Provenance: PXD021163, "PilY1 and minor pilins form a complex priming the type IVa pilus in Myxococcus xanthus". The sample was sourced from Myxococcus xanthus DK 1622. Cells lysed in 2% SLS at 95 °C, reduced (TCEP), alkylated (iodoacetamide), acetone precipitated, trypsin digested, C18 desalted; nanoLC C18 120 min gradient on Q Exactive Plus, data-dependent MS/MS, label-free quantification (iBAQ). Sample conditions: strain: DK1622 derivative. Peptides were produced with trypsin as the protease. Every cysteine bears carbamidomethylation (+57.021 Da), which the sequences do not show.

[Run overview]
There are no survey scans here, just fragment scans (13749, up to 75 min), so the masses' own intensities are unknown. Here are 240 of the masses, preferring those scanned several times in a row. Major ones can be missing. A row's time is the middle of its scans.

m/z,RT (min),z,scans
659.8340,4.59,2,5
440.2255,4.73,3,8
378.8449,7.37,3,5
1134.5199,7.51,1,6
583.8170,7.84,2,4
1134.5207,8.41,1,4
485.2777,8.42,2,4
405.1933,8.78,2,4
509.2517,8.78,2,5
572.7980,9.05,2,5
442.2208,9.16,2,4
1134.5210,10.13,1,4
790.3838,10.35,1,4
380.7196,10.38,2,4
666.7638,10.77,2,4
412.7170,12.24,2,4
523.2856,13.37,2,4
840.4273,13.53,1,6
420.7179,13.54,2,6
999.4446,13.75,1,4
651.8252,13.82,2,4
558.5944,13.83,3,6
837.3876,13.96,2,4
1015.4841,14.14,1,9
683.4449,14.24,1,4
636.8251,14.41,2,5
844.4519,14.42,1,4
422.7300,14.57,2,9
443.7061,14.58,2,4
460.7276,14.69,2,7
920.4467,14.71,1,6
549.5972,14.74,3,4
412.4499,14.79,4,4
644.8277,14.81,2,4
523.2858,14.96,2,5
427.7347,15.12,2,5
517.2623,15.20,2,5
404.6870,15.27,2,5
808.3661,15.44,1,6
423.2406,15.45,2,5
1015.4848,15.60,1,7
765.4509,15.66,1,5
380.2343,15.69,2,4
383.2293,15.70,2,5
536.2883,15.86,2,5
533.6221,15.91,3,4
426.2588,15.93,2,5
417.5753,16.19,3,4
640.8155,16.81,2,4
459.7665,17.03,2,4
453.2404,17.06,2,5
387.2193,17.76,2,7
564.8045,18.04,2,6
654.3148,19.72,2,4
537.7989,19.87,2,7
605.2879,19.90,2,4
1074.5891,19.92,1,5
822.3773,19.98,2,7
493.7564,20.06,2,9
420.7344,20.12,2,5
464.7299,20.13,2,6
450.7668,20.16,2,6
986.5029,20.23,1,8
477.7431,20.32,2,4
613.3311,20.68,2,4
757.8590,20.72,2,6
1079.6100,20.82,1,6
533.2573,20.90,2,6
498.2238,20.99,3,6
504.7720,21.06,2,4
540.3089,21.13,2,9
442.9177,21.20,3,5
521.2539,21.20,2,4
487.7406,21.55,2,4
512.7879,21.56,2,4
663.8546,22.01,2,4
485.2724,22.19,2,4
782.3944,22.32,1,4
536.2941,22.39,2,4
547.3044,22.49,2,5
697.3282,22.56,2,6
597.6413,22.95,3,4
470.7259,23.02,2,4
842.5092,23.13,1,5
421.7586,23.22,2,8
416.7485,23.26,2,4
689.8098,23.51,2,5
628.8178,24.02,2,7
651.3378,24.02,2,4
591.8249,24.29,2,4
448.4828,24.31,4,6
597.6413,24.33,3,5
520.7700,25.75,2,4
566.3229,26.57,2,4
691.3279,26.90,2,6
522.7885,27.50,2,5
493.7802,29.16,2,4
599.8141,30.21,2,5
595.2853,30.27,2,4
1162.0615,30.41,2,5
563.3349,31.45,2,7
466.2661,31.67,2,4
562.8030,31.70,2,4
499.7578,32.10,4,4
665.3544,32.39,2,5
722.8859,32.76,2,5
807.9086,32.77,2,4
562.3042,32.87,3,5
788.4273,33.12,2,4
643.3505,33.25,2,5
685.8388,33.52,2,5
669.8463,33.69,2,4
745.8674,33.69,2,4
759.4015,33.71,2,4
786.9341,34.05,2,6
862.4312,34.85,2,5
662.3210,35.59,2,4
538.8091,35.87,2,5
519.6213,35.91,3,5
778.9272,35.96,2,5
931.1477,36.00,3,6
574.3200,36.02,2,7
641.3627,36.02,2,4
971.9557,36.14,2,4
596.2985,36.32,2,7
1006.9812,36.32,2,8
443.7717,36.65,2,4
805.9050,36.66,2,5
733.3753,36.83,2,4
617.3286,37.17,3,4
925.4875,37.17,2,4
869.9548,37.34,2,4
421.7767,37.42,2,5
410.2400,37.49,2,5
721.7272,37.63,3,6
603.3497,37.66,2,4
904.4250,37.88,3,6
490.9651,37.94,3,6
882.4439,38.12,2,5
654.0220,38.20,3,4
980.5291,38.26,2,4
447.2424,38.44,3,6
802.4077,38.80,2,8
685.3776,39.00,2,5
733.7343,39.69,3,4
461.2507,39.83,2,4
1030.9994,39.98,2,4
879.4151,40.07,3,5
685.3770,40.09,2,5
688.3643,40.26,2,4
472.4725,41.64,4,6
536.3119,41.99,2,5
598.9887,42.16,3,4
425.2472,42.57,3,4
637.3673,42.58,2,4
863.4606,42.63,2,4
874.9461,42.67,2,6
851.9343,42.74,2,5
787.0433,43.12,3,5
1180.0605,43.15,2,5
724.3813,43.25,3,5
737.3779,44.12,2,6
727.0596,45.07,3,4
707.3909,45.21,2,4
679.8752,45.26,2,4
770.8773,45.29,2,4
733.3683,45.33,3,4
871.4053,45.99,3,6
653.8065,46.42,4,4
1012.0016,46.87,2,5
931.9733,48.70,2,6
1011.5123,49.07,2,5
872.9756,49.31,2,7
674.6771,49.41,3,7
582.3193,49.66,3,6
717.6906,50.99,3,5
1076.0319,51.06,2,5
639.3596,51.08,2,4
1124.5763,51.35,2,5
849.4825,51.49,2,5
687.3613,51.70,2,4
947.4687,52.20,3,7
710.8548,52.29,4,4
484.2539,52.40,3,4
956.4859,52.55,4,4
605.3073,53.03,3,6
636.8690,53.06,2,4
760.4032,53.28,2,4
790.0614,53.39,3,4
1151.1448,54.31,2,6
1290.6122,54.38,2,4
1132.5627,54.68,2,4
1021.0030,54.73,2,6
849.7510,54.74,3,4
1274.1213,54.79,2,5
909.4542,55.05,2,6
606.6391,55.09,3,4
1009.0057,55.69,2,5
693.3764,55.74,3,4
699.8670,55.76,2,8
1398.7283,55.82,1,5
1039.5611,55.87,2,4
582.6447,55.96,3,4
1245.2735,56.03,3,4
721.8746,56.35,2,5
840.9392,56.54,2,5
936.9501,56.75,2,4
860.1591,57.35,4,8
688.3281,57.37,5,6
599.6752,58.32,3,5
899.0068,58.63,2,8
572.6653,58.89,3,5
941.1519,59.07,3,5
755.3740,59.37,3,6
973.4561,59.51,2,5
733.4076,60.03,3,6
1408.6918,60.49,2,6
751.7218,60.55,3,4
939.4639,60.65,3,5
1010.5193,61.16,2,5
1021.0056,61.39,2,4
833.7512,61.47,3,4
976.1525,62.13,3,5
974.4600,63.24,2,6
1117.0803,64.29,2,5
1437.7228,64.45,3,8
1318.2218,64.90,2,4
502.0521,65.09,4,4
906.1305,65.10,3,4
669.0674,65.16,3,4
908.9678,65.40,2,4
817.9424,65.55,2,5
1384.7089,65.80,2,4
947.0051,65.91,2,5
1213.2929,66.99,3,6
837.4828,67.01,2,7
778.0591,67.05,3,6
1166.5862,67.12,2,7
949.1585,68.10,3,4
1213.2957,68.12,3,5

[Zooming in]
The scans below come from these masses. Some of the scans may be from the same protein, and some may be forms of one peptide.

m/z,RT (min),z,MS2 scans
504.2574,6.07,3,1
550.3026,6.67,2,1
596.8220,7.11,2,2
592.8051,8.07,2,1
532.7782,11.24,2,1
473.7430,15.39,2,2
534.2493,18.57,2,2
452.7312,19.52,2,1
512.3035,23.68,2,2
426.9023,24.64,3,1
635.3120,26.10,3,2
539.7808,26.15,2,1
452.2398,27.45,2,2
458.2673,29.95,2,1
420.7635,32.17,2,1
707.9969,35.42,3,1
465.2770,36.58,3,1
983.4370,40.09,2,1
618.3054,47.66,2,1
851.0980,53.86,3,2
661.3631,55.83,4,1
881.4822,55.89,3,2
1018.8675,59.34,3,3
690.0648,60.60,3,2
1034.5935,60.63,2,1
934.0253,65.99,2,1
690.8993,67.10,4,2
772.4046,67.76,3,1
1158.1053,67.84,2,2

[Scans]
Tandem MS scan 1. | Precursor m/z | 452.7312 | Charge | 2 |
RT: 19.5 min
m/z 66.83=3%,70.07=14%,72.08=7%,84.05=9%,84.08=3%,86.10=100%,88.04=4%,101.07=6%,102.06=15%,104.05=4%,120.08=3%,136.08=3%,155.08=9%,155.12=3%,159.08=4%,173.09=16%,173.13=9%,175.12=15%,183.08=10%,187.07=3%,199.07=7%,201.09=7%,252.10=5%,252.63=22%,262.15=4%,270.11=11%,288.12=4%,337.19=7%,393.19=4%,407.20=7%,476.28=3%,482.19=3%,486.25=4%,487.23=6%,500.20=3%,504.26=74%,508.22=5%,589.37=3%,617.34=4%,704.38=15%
Call: EASLPTMR
Confidence: 99%
Source protein: PBS lyase HEAT-like repeat protein (MXAN_1397, Q1DCG9)
What each peak is: 86.10 [imm L/I], 504.26 [y4+], 252.63 [y4++], 173.09 [a2+], 102.06 [a1+], 175.12 [y1+], 704.38 [y6+], 70.07 [imm P], 270.11 [b3-H2O+], 183.08 [b2-H2O+], 84.05 [imm E-H2O], 407.20 [y3+], 201.09 [b2+], 487.23 [y4-NH3+], 159.08 [internal-AS], 288.12 [b3+], 486.25 [y4-H2O+], 617.34 [y5+], 104.05 [imm M]

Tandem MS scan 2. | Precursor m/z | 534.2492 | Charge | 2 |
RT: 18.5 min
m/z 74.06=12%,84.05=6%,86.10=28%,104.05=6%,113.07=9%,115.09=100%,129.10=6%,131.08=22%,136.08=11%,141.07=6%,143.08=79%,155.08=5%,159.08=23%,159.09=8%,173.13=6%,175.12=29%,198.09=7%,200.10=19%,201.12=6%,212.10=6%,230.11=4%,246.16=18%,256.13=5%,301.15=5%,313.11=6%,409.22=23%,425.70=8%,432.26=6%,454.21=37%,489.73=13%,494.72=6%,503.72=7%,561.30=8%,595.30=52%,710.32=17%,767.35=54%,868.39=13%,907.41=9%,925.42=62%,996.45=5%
Call: AAGTGDWYAR
Confidence: 99%
Source protein: PBS lyase HEAT-like repeat protein (MXAN_1397, Q1DCG9)
What each peak is: 115.09 [a2+], 143.08 [b2+], 925.42 [y8+], 767.35 [y6+], 595.30 [y4+], 454.21 [y8-H2O++], 175.12 [y1+], 409.22 [y3+], 159.08 [internal-GT], 131.08 [internal-GT-CO], 200.10 [b3+], 246.16 [y2+], 710.32 [y5+], 868.39 [y7+], 489.73 [y9-H2O++], 74.06 [imm T], 136.08 [imm Y], 907.41 [y8-H2O+], 159.09 [imm W], 425.70 [y7-H2O++], 141.07 [internal-GT-H2O], 212.10 [internal-AGT-H2O], 301.15 [b4+], 996.45 [y9+], 230.11 [internal-AGT]

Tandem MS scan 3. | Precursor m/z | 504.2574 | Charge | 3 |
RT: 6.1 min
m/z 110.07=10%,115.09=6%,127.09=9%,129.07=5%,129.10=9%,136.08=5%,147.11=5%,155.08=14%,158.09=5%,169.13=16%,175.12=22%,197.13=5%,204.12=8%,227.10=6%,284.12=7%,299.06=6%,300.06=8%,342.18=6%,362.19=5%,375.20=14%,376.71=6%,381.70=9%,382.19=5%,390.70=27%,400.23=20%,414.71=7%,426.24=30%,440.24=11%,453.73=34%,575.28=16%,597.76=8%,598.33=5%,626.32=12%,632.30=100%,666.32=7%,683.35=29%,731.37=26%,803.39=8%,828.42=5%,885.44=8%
Call: KRDPEGPVGAEAER
Confidence: 99%
Source protein: Tetratricopeptide repeat protein (MXAN_0765, Q1DE92)
What each peak is: 632.30 [y6+], 683.35 [b6+], 390.70 [b7++], 731.37 [y7+], 175.12 [y1+], 400.23 [b3+], 169.13 [internal-PV-CO], 575.28 [y5+], 155.08 [internal-GP], 375.20 [y3+], 626.32 [b5+], 440.24 [b8++], 127.09 [internal-GP-CO], 381.70 [b7-H2O++], 885.44 [y9+], 284.12 [internal-PEG], 666.32 [b6-NH3+], 414.71 [y8++], 227.10 [internal-PE], 342.18 [b6++], 382.19 [b7-NH3++], 129.07 [internal-GA], 158.09 [y1-NH3+], 598.33 [a5+], 197.13 [internal-PV], 828.42 [y8+]

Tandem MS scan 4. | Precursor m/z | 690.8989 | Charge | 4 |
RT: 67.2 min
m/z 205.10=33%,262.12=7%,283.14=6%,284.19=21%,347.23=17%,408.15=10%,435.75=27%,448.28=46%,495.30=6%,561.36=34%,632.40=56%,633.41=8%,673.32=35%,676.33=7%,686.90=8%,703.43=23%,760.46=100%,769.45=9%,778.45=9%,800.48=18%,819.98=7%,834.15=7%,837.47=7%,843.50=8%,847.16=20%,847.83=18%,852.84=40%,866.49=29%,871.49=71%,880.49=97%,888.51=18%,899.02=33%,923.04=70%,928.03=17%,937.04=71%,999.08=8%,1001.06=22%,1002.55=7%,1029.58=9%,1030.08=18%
Call: GFGTTLGNSLRRVLLSSLQGAAITTVK
Confidence: 90%
Source protein: DNA-directed RNA polymerase subunit alpha (rpoA, Q1D748)
What each peak is: 760.46 [y8+], 880.49 [b17++], 937.04 [b18++], 871.49 [y9-NH3+], 632.40 [y6+], 448.28 [y4+], 852.84 [y25+++], 561.36 [y5+], 205.10 [b2+], 435.75 [y9-H2O++], 703.43 [y7+], 1001.06 [b19++], 1030.08 [b20++ isotope], 888.51 [y9+], 928.03 [b18-H2O++], 347.23 [y3+], 1029.58 [b20++], 262.12 [b3+]

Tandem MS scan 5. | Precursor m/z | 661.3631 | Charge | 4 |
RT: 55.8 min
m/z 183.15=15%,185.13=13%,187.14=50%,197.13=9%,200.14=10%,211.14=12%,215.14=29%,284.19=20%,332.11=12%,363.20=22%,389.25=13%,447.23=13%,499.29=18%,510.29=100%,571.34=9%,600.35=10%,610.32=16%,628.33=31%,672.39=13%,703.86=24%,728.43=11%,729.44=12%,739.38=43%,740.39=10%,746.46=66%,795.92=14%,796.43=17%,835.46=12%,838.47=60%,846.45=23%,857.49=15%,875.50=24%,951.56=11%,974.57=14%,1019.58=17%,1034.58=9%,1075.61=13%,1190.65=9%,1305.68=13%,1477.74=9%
Call: AKEAVEPLITLATDDTVEPFLNKK
Confidence: 99%
Source protein: PBS lyase HEAT-like repeat protein (MXAN_1397, Q1DCG9)
What each peak is: 746.46 [y6+], 838.47 [b8+], 187.14 [internal-IT-CO], 739.38 [y13++], 628.33 [b6+], 215.14 [internal-IT], 703.86 [y12++], 875.50 [y7+], 846.45 [y15++], 363.20 [b7++], 499.29 [b5+], 796.43 [y14++ isotope], 610.32 [b6-H2O+], 183.15 [internal-PL-CO], 857.49 [y7-H2O+], 795.92 [y14++], 974.57 [y8+], 1075.61 [y9+], 389.25 [y3+], 1305.68 [y11+], 185.13 [internal-LA], 211.14 [internal-PL], 332.11 [internal-TDD], 729.44 [y6-NH3+], 951.56 [b9+], 600.35 [internal-PFLNK], 200.14 [b2+], 1190.65 [y10+], 1034.58 [b10-H2O+], 197.13 [internal-IT-H2O]

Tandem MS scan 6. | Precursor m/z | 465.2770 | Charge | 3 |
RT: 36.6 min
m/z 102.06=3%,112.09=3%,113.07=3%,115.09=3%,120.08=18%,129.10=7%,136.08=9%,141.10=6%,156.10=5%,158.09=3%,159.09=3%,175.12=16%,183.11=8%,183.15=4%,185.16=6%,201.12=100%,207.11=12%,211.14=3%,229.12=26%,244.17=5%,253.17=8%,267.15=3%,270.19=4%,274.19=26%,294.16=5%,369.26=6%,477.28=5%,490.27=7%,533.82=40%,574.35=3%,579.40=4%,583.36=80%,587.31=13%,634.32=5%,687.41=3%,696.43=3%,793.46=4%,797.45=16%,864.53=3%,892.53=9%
Call: DLVIRPLPSEVR
Confidence: 99%
Source protein: histidine kinase (MXAN_6029, Q1CZK9)
What each peak is: 201.12 [a2+], 583.36 [y10++], 533.82 [y9++], 274.19 [y2+], 229.12 [b2+], 175.12 [y1+], 797.45 [y7+], 587.31 [y5+], 490.27 [y4+], 369.26 [internal-VIR], 477.28 [y8++], 294.16 [y5++], 270.19 [internal-IR], 183.15 [internal-PL-CO], 211.14 [internal-PL], 112.09 [imm R-NH3], 102.06 [imm E], 574.35 [y10-H2O++], 158.09 [y1-NH3+]

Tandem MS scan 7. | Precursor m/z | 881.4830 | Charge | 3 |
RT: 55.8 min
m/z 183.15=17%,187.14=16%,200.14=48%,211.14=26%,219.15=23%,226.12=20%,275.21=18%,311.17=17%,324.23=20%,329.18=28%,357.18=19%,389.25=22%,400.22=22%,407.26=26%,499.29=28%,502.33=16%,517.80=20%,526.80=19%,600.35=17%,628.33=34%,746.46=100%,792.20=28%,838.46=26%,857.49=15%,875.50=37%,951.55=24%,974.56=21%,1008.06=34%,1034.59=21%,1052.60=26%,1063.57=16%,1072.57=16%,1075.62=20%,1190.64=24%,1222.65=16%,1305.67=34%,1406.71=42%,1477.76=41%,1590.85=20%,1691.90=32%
The same neutral mass as scan 5, at another charge and at about the same time. The peaks in common include that scan's b9+, y3+, y6+, y7+, y8+, y9+, y10+ and y11+.
Call: AKEAVEPLITLATDDTVEPFLNKK
Confidence: 99%
Source protein: PBS lyase HEAT-like repeat protein (MXAN_1397, Q1DCG9)
What each peak is: 746.46 [y6+], 200.14 [b2+], 1406.71 [y12+], 1477.76 [y13+], 875.50 [y7+], 628.33 [b6+], 1305.67 [y11+], 1008.06 [y18++], 1691.90 [y15+], 499.29 [b5+], 329.18 [b3+], 1052.60 [b10+], 838.46 [b8+], 211.14 [internal-PL], 951.55 [b9+], 1190.64 [y10+], 400.22 [b4+], 389.25 [y3+], 1034.59 [b10-H2O+], 974.56 [y8+], 1075.62 [y9+], 517.80 [b10-H2O++], 324.23 [internal-PLI], 1590.85 [y14+], 526.80 [b10++], 275.21 [y2+], 311.17 [b3-H2O+], 183.15 [internal-PL-CO], 502.33 [y4+], 1063.57 [y19-H2O++], 1072.57 [y19++], 857.49 [y7-H2O+]

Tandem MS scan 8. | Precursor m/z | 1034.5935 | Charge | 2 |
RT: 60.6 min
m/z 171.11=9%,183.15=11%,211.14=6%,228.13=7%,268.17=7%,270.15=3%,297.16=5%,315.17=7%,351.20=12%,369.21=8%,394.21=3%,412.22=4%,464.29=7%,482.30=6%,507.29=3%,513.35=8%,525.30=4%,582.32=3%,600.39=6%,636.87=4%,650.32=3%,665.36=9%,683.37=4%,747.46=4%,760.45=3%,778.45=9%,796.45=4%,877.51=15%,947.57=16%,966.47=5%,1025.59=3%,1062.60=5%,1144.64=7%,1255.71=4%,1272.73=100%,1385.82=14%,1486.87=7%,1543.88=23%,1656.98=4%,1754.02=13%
Call: VAGSPIGTIPIDSLFSPIRK
Confidence: 99%
Source protein: DNA-directed RNA polymerase subunit alpha (rpoA, Q1D748)
What each peak is: 1272.73 [y11+], 1543.88 [y14+], 947.57 [y8+], 877.51 [y16++], 1385.82 [y12+], 1754.02 [y16+], 183.15 [internal-PI-CO], 665.36 [b8-H2O+], 171.11 [b2+], 778.45 [b9-H2O+], 369.21 [internal-PIGT], 513.35 [y4+], 1486.87 [y13+], 228.13 [b3+], 315.17 [b4+], 268.17 [internal-PIG], 482.30 [internal-PIGTI], 211.14 [internal-PI], 1062.60 [y9+], 297.16 [b4-H2O+], 412.22 [b5+], 796.45 [b9+], 747.46 [y6+], 525.30 [b6+], 636.87 [y11++], 1255.71 [y11-NH3+], 683.37 [b8+], 1025.59 [prec-H2O++], 507.29 [b6-H2O+], 394.21 [b5-H2O+], 582.32 [b7+]

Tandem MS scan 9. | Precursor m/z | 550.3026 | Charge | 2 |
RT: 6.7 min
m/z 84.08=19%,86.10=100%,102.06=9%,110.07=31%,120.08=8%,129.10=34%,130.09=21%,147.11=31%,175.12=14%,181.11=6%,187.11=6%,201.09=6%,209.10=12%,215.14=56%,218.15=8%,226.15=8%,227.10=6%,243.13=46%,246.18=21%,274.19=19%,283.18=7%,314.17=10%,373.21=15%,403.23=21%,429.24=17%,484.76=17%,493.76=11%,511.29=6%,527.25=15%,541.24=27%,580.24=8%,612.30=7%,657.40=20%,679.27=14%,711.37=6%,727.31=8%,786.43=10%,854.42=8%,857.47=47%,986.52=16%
Call: IEAEGPKEVK
Confidence: 99%
Source protein: DNA-directed RNA polymerase subunit alpha (rpoA, Q1D748)
What each peak is: 86.10 [imm L/I], 215.14 [a2+], 857.47 [y8+], 243.13 [b2+], 129.10 [y1-H2O+], 147.11 [y1+], 246.18 [y2+], 130.09 [y1-NH3+], 657.40 [y6+], 84.08 [imm K-NH3], 429.24 [y8++], 484.76 [y9-H2O++], 986.52 [y9+], 493.76 [y9++], 314.17 [b3+], 786.43 [y7+], 102.06 [imm E], 226.15 [internal-PK], 854.42 [b8+], 283.18 [internal-GPK], 201.09 [internal-EA]

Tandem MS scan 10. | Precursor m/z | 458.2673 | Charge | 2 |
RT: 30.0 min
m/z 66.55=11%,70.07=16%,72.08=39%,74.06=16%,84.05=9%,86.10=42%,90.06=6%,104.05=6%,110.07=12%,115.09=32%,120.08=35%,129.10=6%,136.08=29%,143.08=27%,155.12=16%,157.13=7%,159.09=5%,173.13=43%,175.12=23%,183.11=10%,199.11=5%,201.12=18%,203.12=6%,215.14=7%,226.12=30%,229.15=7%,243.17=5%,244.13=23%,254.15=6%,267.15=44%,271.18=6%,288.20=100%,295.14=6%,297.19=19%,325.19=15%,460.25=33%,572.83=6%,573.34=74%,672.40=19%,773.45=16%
Call: AATVLGDLR
Confidence: 99%
Source protein: PBS lyase HEAT-like repeat protein (MXAN_1397, Q1DCG9)
What each peak is: 288.20 [y2+], 573.34 [y5+], 173.13 [internal-TV-CO], 86.10 [imm L/I], 72.08 [imm V], 460.25 [y4+], 115.09 [a2+], 226.12 [b3-H2O+], 143.08 [b2+], 175.12 [y1+], 244.13 [b3+], 672.40 [y6+], 201.12 [internal-TV], 74.06 [imm T], 773.45 [y7+], 325.19 [b4-H2O+], 183.11 [internal-TV-H2O], 271.18 [y2-NH3+]

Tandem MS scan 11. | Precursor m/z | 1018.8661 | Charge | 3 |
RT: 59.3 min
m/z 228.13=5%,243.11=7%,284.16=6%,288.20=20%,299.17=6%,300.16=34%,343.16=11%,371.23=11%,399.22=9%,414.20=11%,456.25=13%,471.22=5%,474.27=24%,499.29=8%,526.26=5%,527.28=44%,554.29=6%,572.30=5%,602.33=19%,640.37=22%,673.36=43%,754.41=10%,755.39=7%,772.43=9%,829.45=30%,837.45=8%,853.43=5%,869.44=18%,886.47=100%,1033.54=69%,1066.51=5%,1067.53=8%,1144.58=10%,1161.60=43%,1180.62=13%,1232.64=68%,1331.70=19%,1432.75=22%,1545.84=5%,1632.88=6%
Call: ALDVGAINDPTLNQSLTVAQFGGVAQGELR
Confidence: 99%
Source protein: TIGR04551 family protein (MXAN_5931, Q1CZV5)
What each peak is: 886.47 [y9+], 1033.54 [y10+], 1232.64 [y12+], 527.28 [b6+], 673.36 [y6+], 1161.60 [y11+], 300.16 [b3+], 829.45 [y8+], 474.27 [y4+], 1432.75 [y14+], 640.37 [b7+], 288.20 [y2+], 1331.70 [y13+], 602.33 [y5+], 869.44 [b9+], 1180.62 [b12+], 456.25 [b5+], 414.20 [internal-AIND], 371.23 [a4+], 343.16 [internal-IND], 1144.58 [y11-NH3+], 754.41 [b8+], 399.22 [b4+], 772.43 [y7+], 1067.53 [b11+], 499.29 [a6+], 243.11 [internal-NQ], 554.29 [internal-PTLNQ], 1632.88 [y16+], 299.17 [internal-AIN], 228.13 [internal-IN], 572.30 [y11-H2O++], 1545.84 [y15+]

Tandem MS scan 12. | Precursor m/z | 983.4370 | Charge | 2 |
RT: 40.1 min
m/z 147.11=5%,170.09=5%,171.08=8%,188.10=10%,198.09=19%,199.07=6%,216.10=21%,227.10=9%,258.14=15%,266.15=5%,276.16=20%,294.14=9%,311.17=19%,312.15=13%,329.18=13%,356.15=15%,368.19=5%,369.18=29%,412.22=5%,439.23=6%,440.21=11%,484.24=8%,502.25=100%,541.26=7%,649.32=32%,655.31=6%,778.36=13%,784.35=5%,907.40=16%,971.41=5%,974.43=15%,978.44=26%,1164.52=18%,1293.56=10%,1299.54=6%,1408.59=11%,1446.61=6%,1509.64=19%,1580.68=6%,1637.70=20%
Call: QSIGATDEWAEEFPEEK
Confidence: 99%
Source protein: TIGR04551 family protein (MXAN_5931, Q1CZV5)
What each peak is: 502.25 [y4+], 649.32 [y5+], 369.18 [b4-NH3+], 978.44 [y8+], 216.10 [b2+], 1637.70 [y14+], 276.16 [y2+], 311.17 [b3-H2O+], 198.09 [b2-H2O+], 1509.64 [y12+], 1164.52 [y9+], 907.40 [y7+], 974.43 [prec-H2O++], 356.15 [internal-PEE], 258.14 [y2-H2O+], 778.36 [y6+], 329.18 [b3+], 312.15 [b3-NH3+], 440.21 [b5-NH3+], 1408.59 [y11+], 1293.56 [y10+], 188.10 [a2+], 227.10 [internal-PE], 484.24 [y4-H2O+], 541.26 [b6-NH3+], 199.07 [b2-NH3+], 1580.68 [y13+], 1446.61 [b13-H2O+], 439.23 [b5-H2O+], 1299.54 [b12-H2O+], 655.31 [b7-H2O+], 147.11 [y1+], 971.41 [b9-NH3+], 368.19 [b4-H2O+], 784.35 [b8-H2O+]

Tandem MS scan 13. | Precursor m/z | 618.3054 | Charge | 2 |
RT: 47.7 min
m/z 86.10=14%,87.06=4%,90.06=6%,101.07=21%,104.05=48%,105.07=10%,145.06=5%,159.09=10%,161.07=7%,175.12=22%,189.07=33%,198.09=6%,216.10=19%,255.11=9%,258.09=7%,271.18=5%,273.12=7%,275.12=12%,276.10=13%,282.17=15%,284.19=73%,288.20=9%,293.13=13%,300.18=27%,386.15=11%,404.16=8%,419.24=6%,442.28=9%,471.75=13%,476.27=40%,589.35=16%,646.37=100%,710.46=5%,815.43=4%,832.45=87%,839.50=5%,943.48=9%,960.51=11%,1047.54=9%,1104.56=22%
Call: MGSQWGLGMLR
Confidence: 99%
Source protein: TIGR04551 family protein (MXAN_5931, Q1CZV5)
What each peak is: 646.37 [y6+], 832.45 [y7+], 104.05 [imm M], 476.27 [y4+], 189.07 [b2+], 175.12 [y1+], 1104.56 [y10+], 101.07 [imm Q], 216.10 [internal-SQ], 589.35 [y5+], 86.10 [imm L/I], 276.10 [b3+], 960.51 [y8+], 386.15 [b4-H2O+], 159.09 [imm W], 288.20 [y2+], 255.11 [internal-GSQ-H2O], 943.48 [y8-NH3+], 1047.54 [y9+], 404.16 [b4+], 161.07 [a2+], 273.12 [internal-GSQ], 258.09 [b3-H2O+], 198.09 [internal-SQ-H2O], 419.24 [y3+], 271.18 [y2-NH3+], 145.06 [internal-GS], 815.43 [y7-NH3+]

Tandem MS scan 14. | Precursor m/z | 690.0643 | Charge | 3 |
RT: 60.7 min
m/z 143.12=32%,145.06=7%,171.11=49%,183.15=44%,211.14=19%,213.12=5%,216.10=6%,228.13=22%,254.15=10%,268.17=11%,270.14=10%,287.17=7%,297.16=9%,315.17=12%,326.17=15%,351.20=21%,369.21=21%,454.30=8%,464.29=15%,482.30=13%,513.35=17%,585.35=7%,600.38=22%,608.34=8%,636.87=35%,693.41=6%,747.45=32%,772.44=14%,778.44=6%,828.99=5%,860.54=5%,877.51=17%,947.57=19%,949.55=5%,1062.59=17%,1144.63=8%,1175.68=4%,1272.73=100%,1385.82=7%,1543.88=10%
Same neutral mass as scan 8, in a different charge state and at about the same time. Shared peaks include scan 8's y6+, y8+, y9+, y11+, y11++, y12+, y14+ and y16++.
Call: VAGSPIGTIPIDSLFSPIRK
Confidence: 99%
Source protein: DNA-directed RNA polymerase subunit alpha (rpoA, Q1D748)
What each peak is: 1272.73 [y11+], 171.11 [b2+], 183.15 [internal-PI-CO], 636.87 [y11++], 143.12 [a2+], 747.45 [y6+], 600.38 [y5+], 228.13 [b3+], 369.21 [internal-PIGT], 211.14 [internal-PI], 947.57 [y8+], 877.51 [y16++], 1062.59 [y9+], 513.35 [y4+], 326.17 [internal-PID], 772.44 [y14++], 482.30 [internal-PIGTI], 315.17 [b4+], 268.17 [internal-PIG], 1543.88 [y14+], 297.16 [b4-H2O+], 287.17 [a4+], 145.06 [internal-GS], 1385.82 [y12+], 216.10 [internal-AGS], 693.41 [y12++], 778.44 [b9-H2O+], 860.54 [y7+], 828.99 [y15++], 949.55 [y18++], 1175.68 [y10+]

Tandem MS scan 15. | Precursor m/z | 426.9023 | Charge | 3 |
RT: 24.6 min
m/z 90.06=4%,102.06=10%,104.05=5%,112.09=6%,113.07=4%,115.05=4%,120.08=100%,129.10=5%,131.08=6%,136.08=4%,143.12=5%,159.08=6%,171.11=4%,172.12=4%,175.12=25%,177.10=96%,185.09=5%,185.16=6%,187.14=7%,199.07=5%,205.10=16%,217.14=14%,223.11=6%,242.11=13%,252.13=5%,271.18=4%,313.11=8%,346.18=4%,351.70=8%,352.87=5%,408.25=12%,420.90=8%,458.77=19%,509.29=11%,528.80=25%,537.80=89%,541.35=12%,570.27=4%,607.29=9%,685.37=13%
Call: GFGTTLGNSLRR
Confidence: 99%
Source protein: DNA-directed RNA polymerase subunit alpha (rpoA, Q1D748)
What each peak is: 120.08 [imm F], 177.10 [a2+], 537.80 [y10++], 528.80 [y10-H2O++], 175.12 [y1+], 458.77 [y8++], 205.10 [b2+], 685.37 [y6-NH3+], 408.25 [y7++], 509.29 [y9++], 351.70 [y6++], 420.90 [prec-H2O+++], 112.09 [imm R-NH3], 159.08 [internal-GT], 131.08 [internal-GT-CO], 143.12 [internal-LG-CO], 171.11 [internal-LG]

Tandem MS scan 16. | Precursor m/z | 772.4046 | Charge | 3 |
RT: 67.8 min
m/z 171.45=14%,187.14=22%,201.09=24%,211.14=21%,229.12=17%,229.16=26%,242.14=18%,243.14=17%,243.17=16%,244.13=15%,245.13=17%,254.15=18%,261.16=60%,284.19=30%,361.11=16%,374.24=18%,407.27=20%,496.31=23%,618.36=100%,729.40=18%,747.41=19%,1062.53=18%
Call: EAVEPLITLATDDTVEPFLNK
Confidence: 90%
Source protein: PBS lyase HEAT-like repeat protein (MXAN_1397, Q1DCG9)
What each peak is: 618.36 [y5+], 261.16 [y2+], 201.09 [b2+], 211.14 [internal-PL], 747.41 [y6+], 729.40 [y6-H2O+], 374.24 [y3+], 229.12 [internal-VE], 243.14 [y2-H2O+], 245.13 [internal-PF], 244.13 [y2-NH3+]

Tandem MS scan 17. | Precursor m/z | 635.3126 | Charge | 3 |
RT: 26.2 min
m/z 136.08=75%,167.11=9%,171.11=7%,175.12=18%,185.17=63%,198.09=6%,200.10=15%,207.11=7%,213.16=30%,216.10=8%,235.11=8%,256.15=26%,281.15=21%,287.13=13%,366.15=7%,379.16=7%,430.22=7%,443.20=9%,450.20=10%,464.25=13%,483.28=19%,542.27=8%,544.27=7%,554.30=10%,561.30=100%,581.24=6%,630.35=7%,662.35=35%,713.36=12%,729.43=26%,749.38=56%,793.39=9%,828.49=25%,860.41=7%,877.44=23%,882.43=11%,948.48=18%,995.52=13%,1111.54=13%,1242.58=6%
Call: VIYSQAMYAQSTPSTTR
Confidence: 99%
Source protein: TIGR04551 family protein (MXAN_5931, Q1CZV5)
What each peak is: 561.30 [y5+], 136.08 [imm Y], 185.17 [a2+], 749.38 [y7+], 662.35 [b6+], 213.16 [b2+], 877.44 [y8+], 281.15 [y5++], 175.12 [y1+], 948.48 [y9+], 200.10 [internal-QA], 464.25 [y4+], 1111.54 [y10+], 287.13 [internal-SQA], 450.20 [internal-YSQA], 793.39 [b7+], 235.11 [internal-YA], 216.10 [internal-SQ], 544.27 [y5-NH3+], 860.41 [y8-NH3+], 379.16 [internal-YSQ], 430.22 [y8-H2O++], 366.15 [internal-AMY], 207.11 [internal-YA-CO], 198.09 [internal-SQ-H2O], 1242.58 [b11+]

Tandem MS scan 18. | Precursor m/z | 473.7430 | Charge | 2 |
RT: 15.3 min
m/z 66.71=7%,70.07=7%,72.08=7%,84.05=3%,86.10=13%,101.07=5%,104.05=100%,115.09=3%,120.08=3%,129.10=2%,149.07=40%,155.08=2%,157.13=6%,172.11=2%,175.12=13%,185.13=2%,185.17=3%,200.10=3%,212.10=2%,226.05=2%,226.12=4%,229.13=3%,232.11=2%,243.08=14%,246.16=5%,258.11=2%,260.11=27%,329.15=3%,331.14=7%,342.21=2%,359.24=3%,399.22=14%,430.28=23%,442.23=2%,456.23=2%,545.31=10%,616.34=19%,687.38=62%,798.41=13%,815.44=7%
Call: MQAADALAR
Confidence: 99%
Source protein: PBS lyase HEAT-like repeat protein (MXAN_1397, Q1DCG9)
What each peak is: 104.05 [imm M], 687.38 [y7+], 260.11 [b2+], 430.28 [y4+], 616.34 [y6+], 243.08 [b2-NH3+], 399.22 [y8-H2O++], 175.12 [y1+], 86.10 [imm L/I], 798.41 [y8-NH3+], 545.31 [y5+], 815.44 [y8+], 331.14 [b3+], 157.13 [internal-AL-CO], 246.16 [y2+], 101.07 [imm Q], 359.24 [y3+], 84.05 [imm Q-NH3], 200.10 [internal-QA], 329.15 [internal-AADA], 229.13 [y2-NH3+], 258.11 [internal-AAD], 185.13 [internal-AL], 172.11 [internal-QA-CO], 342.21 [y3-NH3+], 232.11 [a2+]

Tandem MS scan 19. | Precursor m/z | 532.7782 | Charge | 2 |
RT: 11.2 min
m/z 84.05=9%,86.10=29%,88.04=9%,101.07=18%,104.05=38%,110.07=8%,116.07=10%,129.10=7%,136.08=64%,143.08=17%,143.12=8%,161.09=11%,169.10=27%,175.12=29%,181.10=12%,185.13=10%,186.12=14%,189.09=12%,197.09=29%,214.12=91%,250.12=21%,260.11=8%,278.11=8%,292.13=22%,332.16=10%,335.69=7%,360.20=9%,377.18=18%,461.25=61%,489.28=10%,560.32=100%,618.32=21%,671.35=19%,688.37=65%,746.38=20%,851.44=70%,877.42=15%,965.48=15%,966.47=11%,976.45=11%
Call: VNYQVTNAR
Confidence: 99%
Source protein: DNA-directed RNA polymerase subunit alpha (rpoA, Q1D748)
What each peak is: 560.32 [y5+], 214.12 [b2+], 851.44 [y7+], 688.37 [y6+], 136.08 [imm Y], 461.25 [y4+], 175.12 [y1+], 197.09 [b2-NH3+], 292.13 [internal-YQ], 250.12 [internal-NY-CO], 671.35 [y6-NH3+], 377.18 [b3+], 101.07 [imm Q], 965.48 [y8+], 186.12 [a2+], 84.05 [imm Q-NH3], 360.20 [y3+], 278.11 [internal-NY], 335.69 [y6-H2O++]
Likely interfering peptide: STMQELNSR (2+), giving 189.09 [b2+], 489.28 [y4+], 618.32 [y5+], 746.38 [y6+], 877.42 [y7+]

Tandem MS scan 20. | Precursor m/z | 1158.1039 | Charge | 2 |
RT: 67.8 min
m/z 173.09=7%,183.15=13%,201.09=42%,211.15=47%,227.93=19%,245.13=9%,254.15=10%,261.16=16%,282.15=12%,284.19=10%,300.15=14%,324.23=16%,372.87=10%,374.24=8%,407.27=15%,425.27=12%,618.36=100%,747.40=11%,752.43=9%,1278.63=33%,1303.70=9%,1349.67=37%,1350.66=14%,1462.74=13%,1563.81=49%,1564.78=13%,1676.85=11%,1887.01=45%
The same neutral mass as scan 16, in a different charge state and at about the same time. The peaks in common include scan 16's b2+, y2+, y3+, y5+ and y6+.
Call: EAVEPLITLATDDTVEPFLNK
Confidence: 99%
Source protein: PBS lyase HEAT-like repeat protein (MXAN_1397, Q1DCG9)
What each peak is: 618.36 [y5+], 1563.81 [y14+], 211.15 [internal-PL], 1887.01 [y17+], 201.09 [b2+], 1349.67 [y12+], 1278.63 [y11+], 324.23 [internal-PLI], 261.16 [y2+], 1350.66 [b13-H2O+], 300.15 [b3+], 1462.74 [y13+], 183.15 [internal-PL-CO], 425.27 [internal-PLIT], 282.15 [b3-H2O+], 747.40 [y6+], 1676.85 [y15+], 752.43 [b7+], 245.13 [internal-PF], 374.24 [y3+], 173.09 [a2+]

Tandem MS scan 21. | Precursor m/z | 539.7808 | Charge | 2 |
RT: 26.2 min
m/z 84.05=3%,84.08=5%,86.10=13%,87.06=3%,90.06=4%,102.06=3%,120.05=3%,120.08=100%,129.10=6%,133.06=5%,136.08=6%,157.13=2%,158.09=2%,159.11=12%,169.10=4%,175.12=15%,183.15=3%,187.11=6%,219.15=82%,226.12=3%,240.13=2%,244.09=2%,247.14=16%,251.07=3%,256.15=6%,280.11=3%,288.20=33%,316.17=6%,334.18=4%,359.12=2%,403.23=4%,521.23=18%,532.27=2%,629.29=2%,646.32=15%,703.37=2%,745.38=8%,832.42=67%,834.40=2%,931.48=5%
Call: FVSVNEDLR
Confidence: 99%
Source protein: PBS lyase HEAT-like repeat protein (MXAN_1397, Q1DCG9)
What each peak is: 120.08 [imm F], 219.15 [a2+], 832.42 [y7+], 288.20 [y2+], 247.14 [b2+], 646.32 [y5+], 175.12 [y1+], 86.10 [imm L/I], 159.11 [internal-VS-CO], 745.38 [y6+], 316.17 [b3-H2O+], 187.11 [internal-VS], 931.48 [y8+], 403.23 [y3+], 334.18 [b3+], 169.10 [internal-VS-H2O], 84.05 [imm E-H2O], 87.06 [imm N], 102.06 [imm E], 629.29 [y5-NH3+], 359.12 [internal-NED], 532.27 [y4+], 158.09 [y1-NH3+], 244.09 [internal-NE]

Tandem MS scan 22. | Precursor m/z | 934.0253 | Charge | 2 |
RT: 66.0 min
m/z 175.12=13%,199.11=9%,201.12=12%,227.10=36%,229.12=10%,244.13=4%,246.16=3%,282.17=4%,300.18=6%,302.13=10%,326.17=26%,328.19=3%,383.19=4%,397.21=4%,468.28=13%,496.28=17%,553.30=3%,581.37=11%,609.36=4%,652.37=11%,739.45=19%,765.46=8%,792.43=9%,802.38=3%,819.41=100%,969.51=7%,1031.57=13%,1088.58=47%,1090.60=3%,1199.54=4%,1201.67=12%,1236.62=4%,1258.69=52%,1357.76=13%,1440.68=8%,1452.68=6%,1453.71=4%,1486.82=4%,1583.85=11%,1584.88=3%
Call: LGLPEVGLGVIPGFGGTQR
Confidence: 99%
Source protein: 3-hydroxybutyryl-CoA dehydratase (crt, Q1D5U2)
What each peak is: 819.41 [y8+], 1258.69 [y13+], 1088.58 [y11+], 227.10 [internal-PE], 326.17 [internal-PEV], 496.28 [internal-PEVGL], 175.12 [y1+], 1357.76 [y14+], 1031.57 [y10+], 1201.67 [y12+], 201.12 [internal-EV-CO], 581.37 [a6+], 1583.85 [y16+], 229.12 [internal-EV], 792.43 [y16++], 199.11 [internal-PE-CO], 609.36 [b6+], 397.21 [internal-GLPE], 383.19 [internal-PEVG], 1486.82 [y15+], 802.38 [y8-NH3+], 553.30 [internal-PEVGLG]

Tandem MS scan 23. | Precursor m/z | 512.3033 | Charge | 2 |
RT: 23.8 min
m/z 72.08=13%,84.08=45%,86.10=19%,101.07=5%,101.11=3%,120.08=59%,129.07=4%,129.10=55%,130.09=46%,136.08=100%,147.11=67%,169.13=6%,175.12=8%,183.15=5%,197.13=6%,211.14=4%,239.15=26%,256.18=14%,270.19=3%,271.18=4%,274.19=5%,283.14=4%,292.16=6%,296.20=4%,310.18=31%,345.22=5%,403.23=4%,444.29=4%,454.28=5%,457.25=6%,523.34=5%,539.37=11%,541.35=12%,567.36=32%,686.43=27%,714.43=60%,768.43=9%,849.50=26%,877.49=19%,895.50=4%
Call: VRPTLFYK
Confidence: 99%
Source protein: TIGR04551 family protein (MXAN_5931, Q1CZV5)
What each peak is: 136.08 [imm Y], 147.11 [y1+], 714.43 [b6+], 120.08 [imm F], 129.10 [y1-H2O+], 130.09 [y1-NH3+], 84.08 [imm K-NH3], 567.36 [b5+], 310.18 [y2+], 686.43 [a6+], 239.15 [b2-NH3+], 849.50 [a7+], 86.10 [imm L/I], 877.49 [b7+], 256.18 [b2+], 72.08 [imm V], 539.37 [a5+], 768.43 [y6+], 457.25 [y3+], 292.16 [y2-H2O+], 454.28 [b4+], 101.11 [imm K]

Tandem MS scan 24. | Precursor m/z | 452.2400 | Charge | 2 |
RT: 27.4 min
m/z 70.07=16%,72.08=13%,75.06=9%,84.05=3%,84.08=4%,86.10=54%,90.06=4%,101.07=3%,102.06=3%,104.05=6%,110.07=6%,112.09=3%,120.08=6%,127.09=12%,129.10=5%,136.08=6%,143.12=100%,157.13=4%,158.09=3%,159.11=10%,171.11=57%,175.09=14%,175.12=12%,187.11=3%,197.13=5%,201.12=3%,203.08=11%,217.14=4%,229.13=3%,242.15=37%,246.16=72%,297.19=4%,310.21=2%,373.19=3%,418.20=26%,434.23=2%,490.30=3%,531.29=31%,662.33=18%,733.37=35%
Call: GIAMLGDAR
Confidence: 99%
Source protein: PBS lyase HEAT-like repeat protein (MXAN_1397, Q1DCG9)
What each peak is: 143.12 [a2+], 246.16 [y2+], 171.11 [b2+], 86.10 [imm L/I], 242.15 [b3+], 733.37 [y7+], 531.29 [y5+], 418.20 [y4+], 662.33 [y6+], 175.09 [internal-AM-CO], 175.12 [y1+], 203.08 [internal-AM], 104.05 [imm M], 229.13 [y2-NH3+], 158.09 [y1-NH3+], 373.19 [b4+], 112.09 [imm R-NH3]

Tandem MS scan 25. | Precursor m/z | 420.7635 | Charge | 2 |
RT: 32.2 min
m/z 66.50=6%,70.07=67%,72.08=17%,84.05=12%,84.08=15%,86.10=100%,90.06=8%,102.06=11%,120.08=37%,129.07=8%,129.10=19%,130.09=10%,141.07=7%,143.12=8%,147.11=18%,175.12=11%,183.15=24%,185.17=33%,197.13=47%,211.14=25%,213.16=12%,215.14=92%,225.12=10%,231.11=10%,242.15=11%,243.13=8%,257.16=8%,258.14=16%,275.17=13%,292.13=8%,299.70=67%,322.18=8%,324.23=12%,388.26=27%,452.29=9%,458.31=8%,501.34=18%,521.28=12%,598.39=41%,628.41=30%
Call: ELPLLQK
Confidence: 98%
Source protein: PBS lyase HEAT-like repeat protein (MXAN_1397, Q1DCG9)
What each peak is: 86.10 [imm L/I], 215.14 [a2+], 299.70 [y5++], 70.07 [imm P], 598.39 [y5+], 388.26 [y3+], 211.14 [internal-LP], 183.15 [internal-LP-CO], 129.10 [y1-H2O+], 147.11 [y1+], 501.34 [y4+], 258.14 [y2-NH3+], 84.08 [imm K-NH3], 275.17 [y2+], 84.05 [imm E-H2O], 324.23 [internal-LPL], 102.06 [a1+], 242.15 [internal-LQ], 225.12 [b2-H2O+], 130.09 [y1-NH3+], 452.29 [internal-PLLQ], 257.16 [y2-H2O+], 243.13 [b2+], 322.18 [b3-H2O+]

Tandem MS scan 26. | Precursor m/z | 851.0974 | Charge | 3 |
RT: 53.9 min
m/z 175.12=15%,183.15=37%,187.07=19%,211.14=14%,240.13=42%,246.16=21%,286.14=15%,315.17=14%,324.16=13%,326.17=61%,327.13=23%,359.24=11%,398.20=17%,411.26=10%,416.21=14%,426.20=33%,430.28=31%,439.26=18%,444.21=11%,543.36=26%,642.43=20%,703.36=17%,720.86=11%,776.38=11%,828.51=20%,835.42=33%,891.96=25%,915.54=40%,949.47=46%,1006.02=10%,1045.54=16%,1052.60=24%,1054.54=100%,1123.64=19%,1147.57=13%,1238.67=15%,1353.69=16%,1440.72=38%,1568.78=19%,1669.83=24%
Call: GTVGEPIDLTQSDDAHSWVIAIAR
Confidence: 99%
Source protein: TIGR04551 family protein (MXAN_5931, Q1CZV5)
What each peak is: 1054.54 [y19++], 326.17 [internal-PID], 949.47 [y17++], 240.13 [b3-H2O+], 915.54 [y8+], 1440.72 [y13+], 183.15 [internal-PI-CO], 835.42 [y15++], 426.20 [b5-H2O+], 430.28 [y4+], 543.36 [y5+], 891.96 [y16++], 1669.83 [y15+], 1052.60 [y9+], 246.16 [y2+], 828.51 [y7+], 642.43 [y6+], 1123.64 [y10+], 187.07 [internal-GE], 1568.78 [y14+], 439.26 [internal-PIDL], 1045.54 [y19-H2O++], 1353.69 [y12+], 286.14 [internal-VGE], 1238.67 [y11+], 175.12 [y1+], 211.14 [internal-PI], 315.17 [b4+], 416.21 [a5+], 1147.57 [y21++], 359.24 [y3+], 720.86 [y13++], 444.21 [b5+], 776.38 [y14-NH3++], 1006.02 [y18++]

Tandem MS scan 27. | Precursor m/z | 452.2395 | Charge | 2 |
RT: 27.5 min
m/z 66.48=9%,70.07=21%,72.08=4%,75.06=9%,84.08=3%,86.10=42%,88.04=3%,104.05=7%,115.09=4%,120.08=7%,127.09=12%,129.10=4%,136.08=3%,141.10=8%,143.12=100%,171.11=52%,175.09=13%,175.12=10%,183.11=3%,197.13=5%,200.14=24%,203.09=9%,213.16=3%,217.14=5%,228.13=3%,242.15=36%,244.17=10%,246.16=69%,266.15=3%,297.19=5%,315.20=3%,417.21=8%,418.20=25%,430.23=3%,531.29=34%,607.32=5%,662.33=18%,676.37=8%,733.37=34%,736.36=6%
The same precursor as scan 24 and at about the same time. The peaks in common include scan 24's b2+, b3+, y1+, y2+, y4+, y5+, y6+ and y7+.
Call: GIAMLGDAR
Confidence: 99%
Source protein: PBS lyase HEAT-like repeat protein (MXAN_1397, Q1DCG9)
What each peak is: 143.12 [a2+], 246.16 [y2+], 171.11 [b2+], 86.10 [imm L/I], 242.15 [b3+], 733.37 [y7+], 531.29 [y5+], 418.20 [y4+], 662.33 [y6+], 175.09 [internal-AM-CO], 175.12 [y1+], 203.09 [internal-AM], 104.05 [imm M], 266.15 [y5++], 88.04 [imm D]

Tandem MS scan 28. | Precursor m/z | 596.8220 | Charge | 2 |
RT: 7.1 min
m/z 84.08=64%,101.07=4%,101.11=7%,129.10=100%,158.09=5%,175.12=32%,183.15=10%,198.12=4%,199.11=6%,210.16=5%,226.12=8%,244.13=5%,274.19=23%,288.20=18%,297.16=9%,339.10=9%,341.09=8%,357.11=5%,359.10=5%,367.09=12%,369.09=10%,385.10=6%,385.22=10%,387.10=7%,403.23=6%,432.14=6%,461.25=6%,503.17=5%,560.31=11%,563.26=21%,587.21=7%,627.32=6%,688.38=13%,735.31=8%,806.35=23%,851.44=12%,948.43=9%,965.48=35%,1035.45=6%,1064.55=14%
Against scan 19, the neutral mass is about 128.09 Da heavier. Shared peaks include scan 19's y1+, y4+, y5+, y6+, y7+ and y8+.
Call: KVNYQVTNAR
Confidence: 90%
Source protein: DNA-directed RNA polymerase subunit alpha (rpoA, Q1D748)
What each peak is: 84.08 [imm K-NH3], 965.48 [y8+], 175.12 [y1+], 1064.55 [y9+], 688.38 [y6+], 851.44 [y7+], 560.31 [y5+], 101.11 [a1+], 461.25 [y4+], 158.09 [y1-NH3+], 210.16 [b2-H2O+], 101.07 [imm Q]

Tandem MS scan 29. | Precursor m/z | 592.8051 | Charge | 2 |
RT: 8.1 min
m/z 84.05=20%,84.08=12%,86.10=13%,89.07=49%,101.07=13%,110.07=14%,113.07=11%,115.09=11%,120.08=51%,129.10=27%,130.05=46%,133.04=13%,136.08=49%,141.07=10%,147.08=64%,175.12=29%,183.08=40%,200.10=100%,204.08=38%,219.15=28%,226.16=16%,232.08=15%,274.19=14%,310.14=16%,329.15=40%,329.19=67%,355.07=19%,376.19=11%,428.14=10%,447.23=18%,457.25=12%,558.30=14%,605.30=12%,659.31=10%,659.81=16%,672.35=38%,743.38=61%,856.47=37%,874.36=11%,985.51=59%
Call: AQELANTQPGR
Confidence: 99%
Source protein: CBS/transporter associated domain protein (MXAN_1301, Q1DCR5)
What each peak is: 200.10 [b2+], 329.19 [y3+], 743.38 [y7+], 985.51 [y9+], 329.15 [b3+], 183.08 [b2-NH3+], 672.35 [y6+], 856.47 [y8+], 175.12 [y1+], 84.05 [imm E-H2O], 558.30 [y5+], 101.07 [imm Q], 86.10 [imm L/I], 457.25 [y4+]

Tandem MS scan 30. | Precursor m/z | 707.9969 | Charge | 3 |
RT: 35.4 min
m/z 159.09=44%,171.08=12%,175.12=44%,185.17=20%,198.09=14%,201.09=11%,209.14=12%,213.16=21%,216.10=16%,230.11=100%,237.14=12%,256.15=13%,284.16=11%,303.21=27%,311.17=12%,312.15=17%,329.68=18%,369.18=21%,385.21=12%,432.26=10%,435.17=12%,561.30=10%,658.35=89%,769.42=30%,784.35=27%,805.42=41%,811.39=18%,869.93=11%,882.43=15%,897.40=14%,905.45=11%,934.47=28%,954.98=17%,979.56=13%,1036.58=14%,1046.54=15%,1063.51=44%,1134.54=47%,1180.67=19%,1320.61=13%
Compared with scan 12, this peptide measures about 156.11 Da heavier. Shared peaks include that scan's b2+. Shifted by that mass: that scan's y1+ to 303.21 (y2+ here), y2+ to 432.26 (y3+ here), y4+ to 658.35 (y5+ here), y5+ to 805.42 (y6+ here), y6+ to 934.47 (y7+ here).
Call: QSIGATDEWAEEFPEEKR
Confidence: 99%
Source protein: TIGR04551 family protein (MXAN_5931, Q1CZV5)
What each peak is: 230.11 [internal-GAT], 658.35 [y5+], 1134.54 [y9+], 175.12 [y1+], 159.09 [imm W], 1063.51 [y8+], 805.42 [y6+], 934.47 [y7+], 303.21 [y2+], 784.35 [b8-H2O+], 369.18 [b4-NH3+], 329.68 [y5++], 312.15 [b3-NH3+], 216.10 [b2+], 198.09 [b2-H2O+], 897.40 [y15++], 1320.61 [y10+], 311.17 [b3-H2O+], 201.09 [internal-AE], 561.30 [y4+], 432.26 [y3+]

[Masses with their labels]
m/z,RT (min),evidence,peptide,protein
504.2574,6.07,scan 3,KRDPEGPVGAEAER,Tetratricopeptide repeat protein (Q1DE92)
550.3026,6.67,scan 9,IEAEGPKEVK,rpoA
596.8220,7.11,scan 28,KVNYQVTNAR,rpoA
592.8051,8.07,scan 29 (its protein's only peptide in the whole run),AQELANTQPGR,CBS/transporter associated domain protein (Q1DCR5) (rests on one peptide)
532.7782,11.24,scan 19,VNYQVTNAR,rpoA
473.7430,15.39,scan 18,MQAADALAR,PBS lyase HEAT-like repeat protein (Q1DCG9)
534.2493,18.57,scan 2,AAGTGDWYAR,PBS lyase HEAT-like repeat protein (Q1DCG9)
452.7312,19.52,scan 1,EASLPTMR,PBS lyase HEAT-like repeat protein (Q1DCG9)
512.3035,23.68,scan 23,VRPTLFYK,TIGR04551 family protein (Q1CZV5)
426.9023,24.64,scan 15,GFGTTLGNSLRR,rpoA
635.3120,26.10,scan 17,VIYSQAMYAQSTPSTTR,TIGR04551 family protein (Q1CZV5)
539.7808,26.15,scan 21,FVSVNEDLR,PBS lyase HEAT-like repeat protein (Q1DCG9)
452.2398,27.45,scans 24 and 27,GIAMLGDAR,PBS lyase HEAT-like repeat protein (Q1DCG9)
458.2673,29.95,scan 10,AATVLGDLR,PBS lyase HEAT-like repeat protein (Q1DCG9)
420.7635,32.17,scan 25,ELPLLQK,PBS lyase HEAT-like repeat protein (Q1DCG9)
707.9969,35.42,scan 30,QSIGATDEWAEEFPEEKR,TIGR04551 family protein (Q1CZV5)
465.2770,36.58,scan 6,DLVIRPLPSEVR,histidine kinase (Q1CZK9)
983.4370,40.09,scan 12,QSIGATDEWAEEFPEEK,TIGR04551 family protein (Q1CZV5)
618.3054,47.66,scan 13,MGSQWGLGMLR,TIGR04551 family protein (Q1CZV5)
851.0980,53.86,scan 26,GTVGEPIDLTQSDDAHSWVIAIAR,TIGR04551 family protein (Q1CZV5)
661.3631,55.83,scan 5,AKEAVEPLITLATDDTVEPFLNKK,PBS lyase HEAT-like repeat protein (Q1DCG9)
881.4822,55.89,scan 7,AKEAVEPLITLATDDTVEPFLNKK,PBS lyase HEAT-like repeat protein (Q1DCG9)
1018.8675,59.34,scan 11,ALDVGAINDPTLNQSLTVAQFGGVAQGELR,TIGR04551 family protein (Q1CZV5)
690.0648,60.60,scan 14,VAGSPIGTIPIDSLFSPIRK,rpoA
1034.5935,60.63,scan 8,VAGSPIGTIPIDSLFSPIRK,rpoA
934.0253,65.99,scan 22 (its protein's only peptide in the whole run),LGLPEVGLGVIPGFGGTQR,crt (rests on one peptide)
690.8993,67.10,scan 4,GFGTTLGNSLRRVLLSSLQGAAITTVK,rpoA
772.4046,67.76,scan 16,EAVEPLITLATDDTVEPFLNK,PBS lyase HEAT-like repeat protein (Q1DCG9)
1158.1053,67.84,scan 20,EAVEPLITLATDDTVEPFLNK,PBS lyase HEAT-like repeat protein (Q1DCG9)

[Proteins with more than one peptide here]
- Scans 1, 2, 5, 7, 10, 16, 18, 20, 21, 24, 25 and 27: 9 peptides of PBS lyase HEAT-like repeat protein (MXAN_1397, Q1DCG9). These scans cover residues 156-179, 257-265, 292-300, 344-353, 359-374, 495-502 and 514-522 of its 531 residues.
- Scans 4, 8, 9, 14, 15, 19 and 28: 6 peptides of DNA-directed RNA polymerase subunit alpha (rpoA, Q1D748). These scans cover residues 41-67, 109-118 and 166-194 of its 340 residues.
- Scans 11, 12, 13, 17, 23, 26 and 30: 7 peptides of TIGR04551 family protein (MXAN_5931, Q1CZV5). These scans cover residues 150-167, 180-187, 299-309, 354-377, 460-489 and 596-612 of its 671 residues.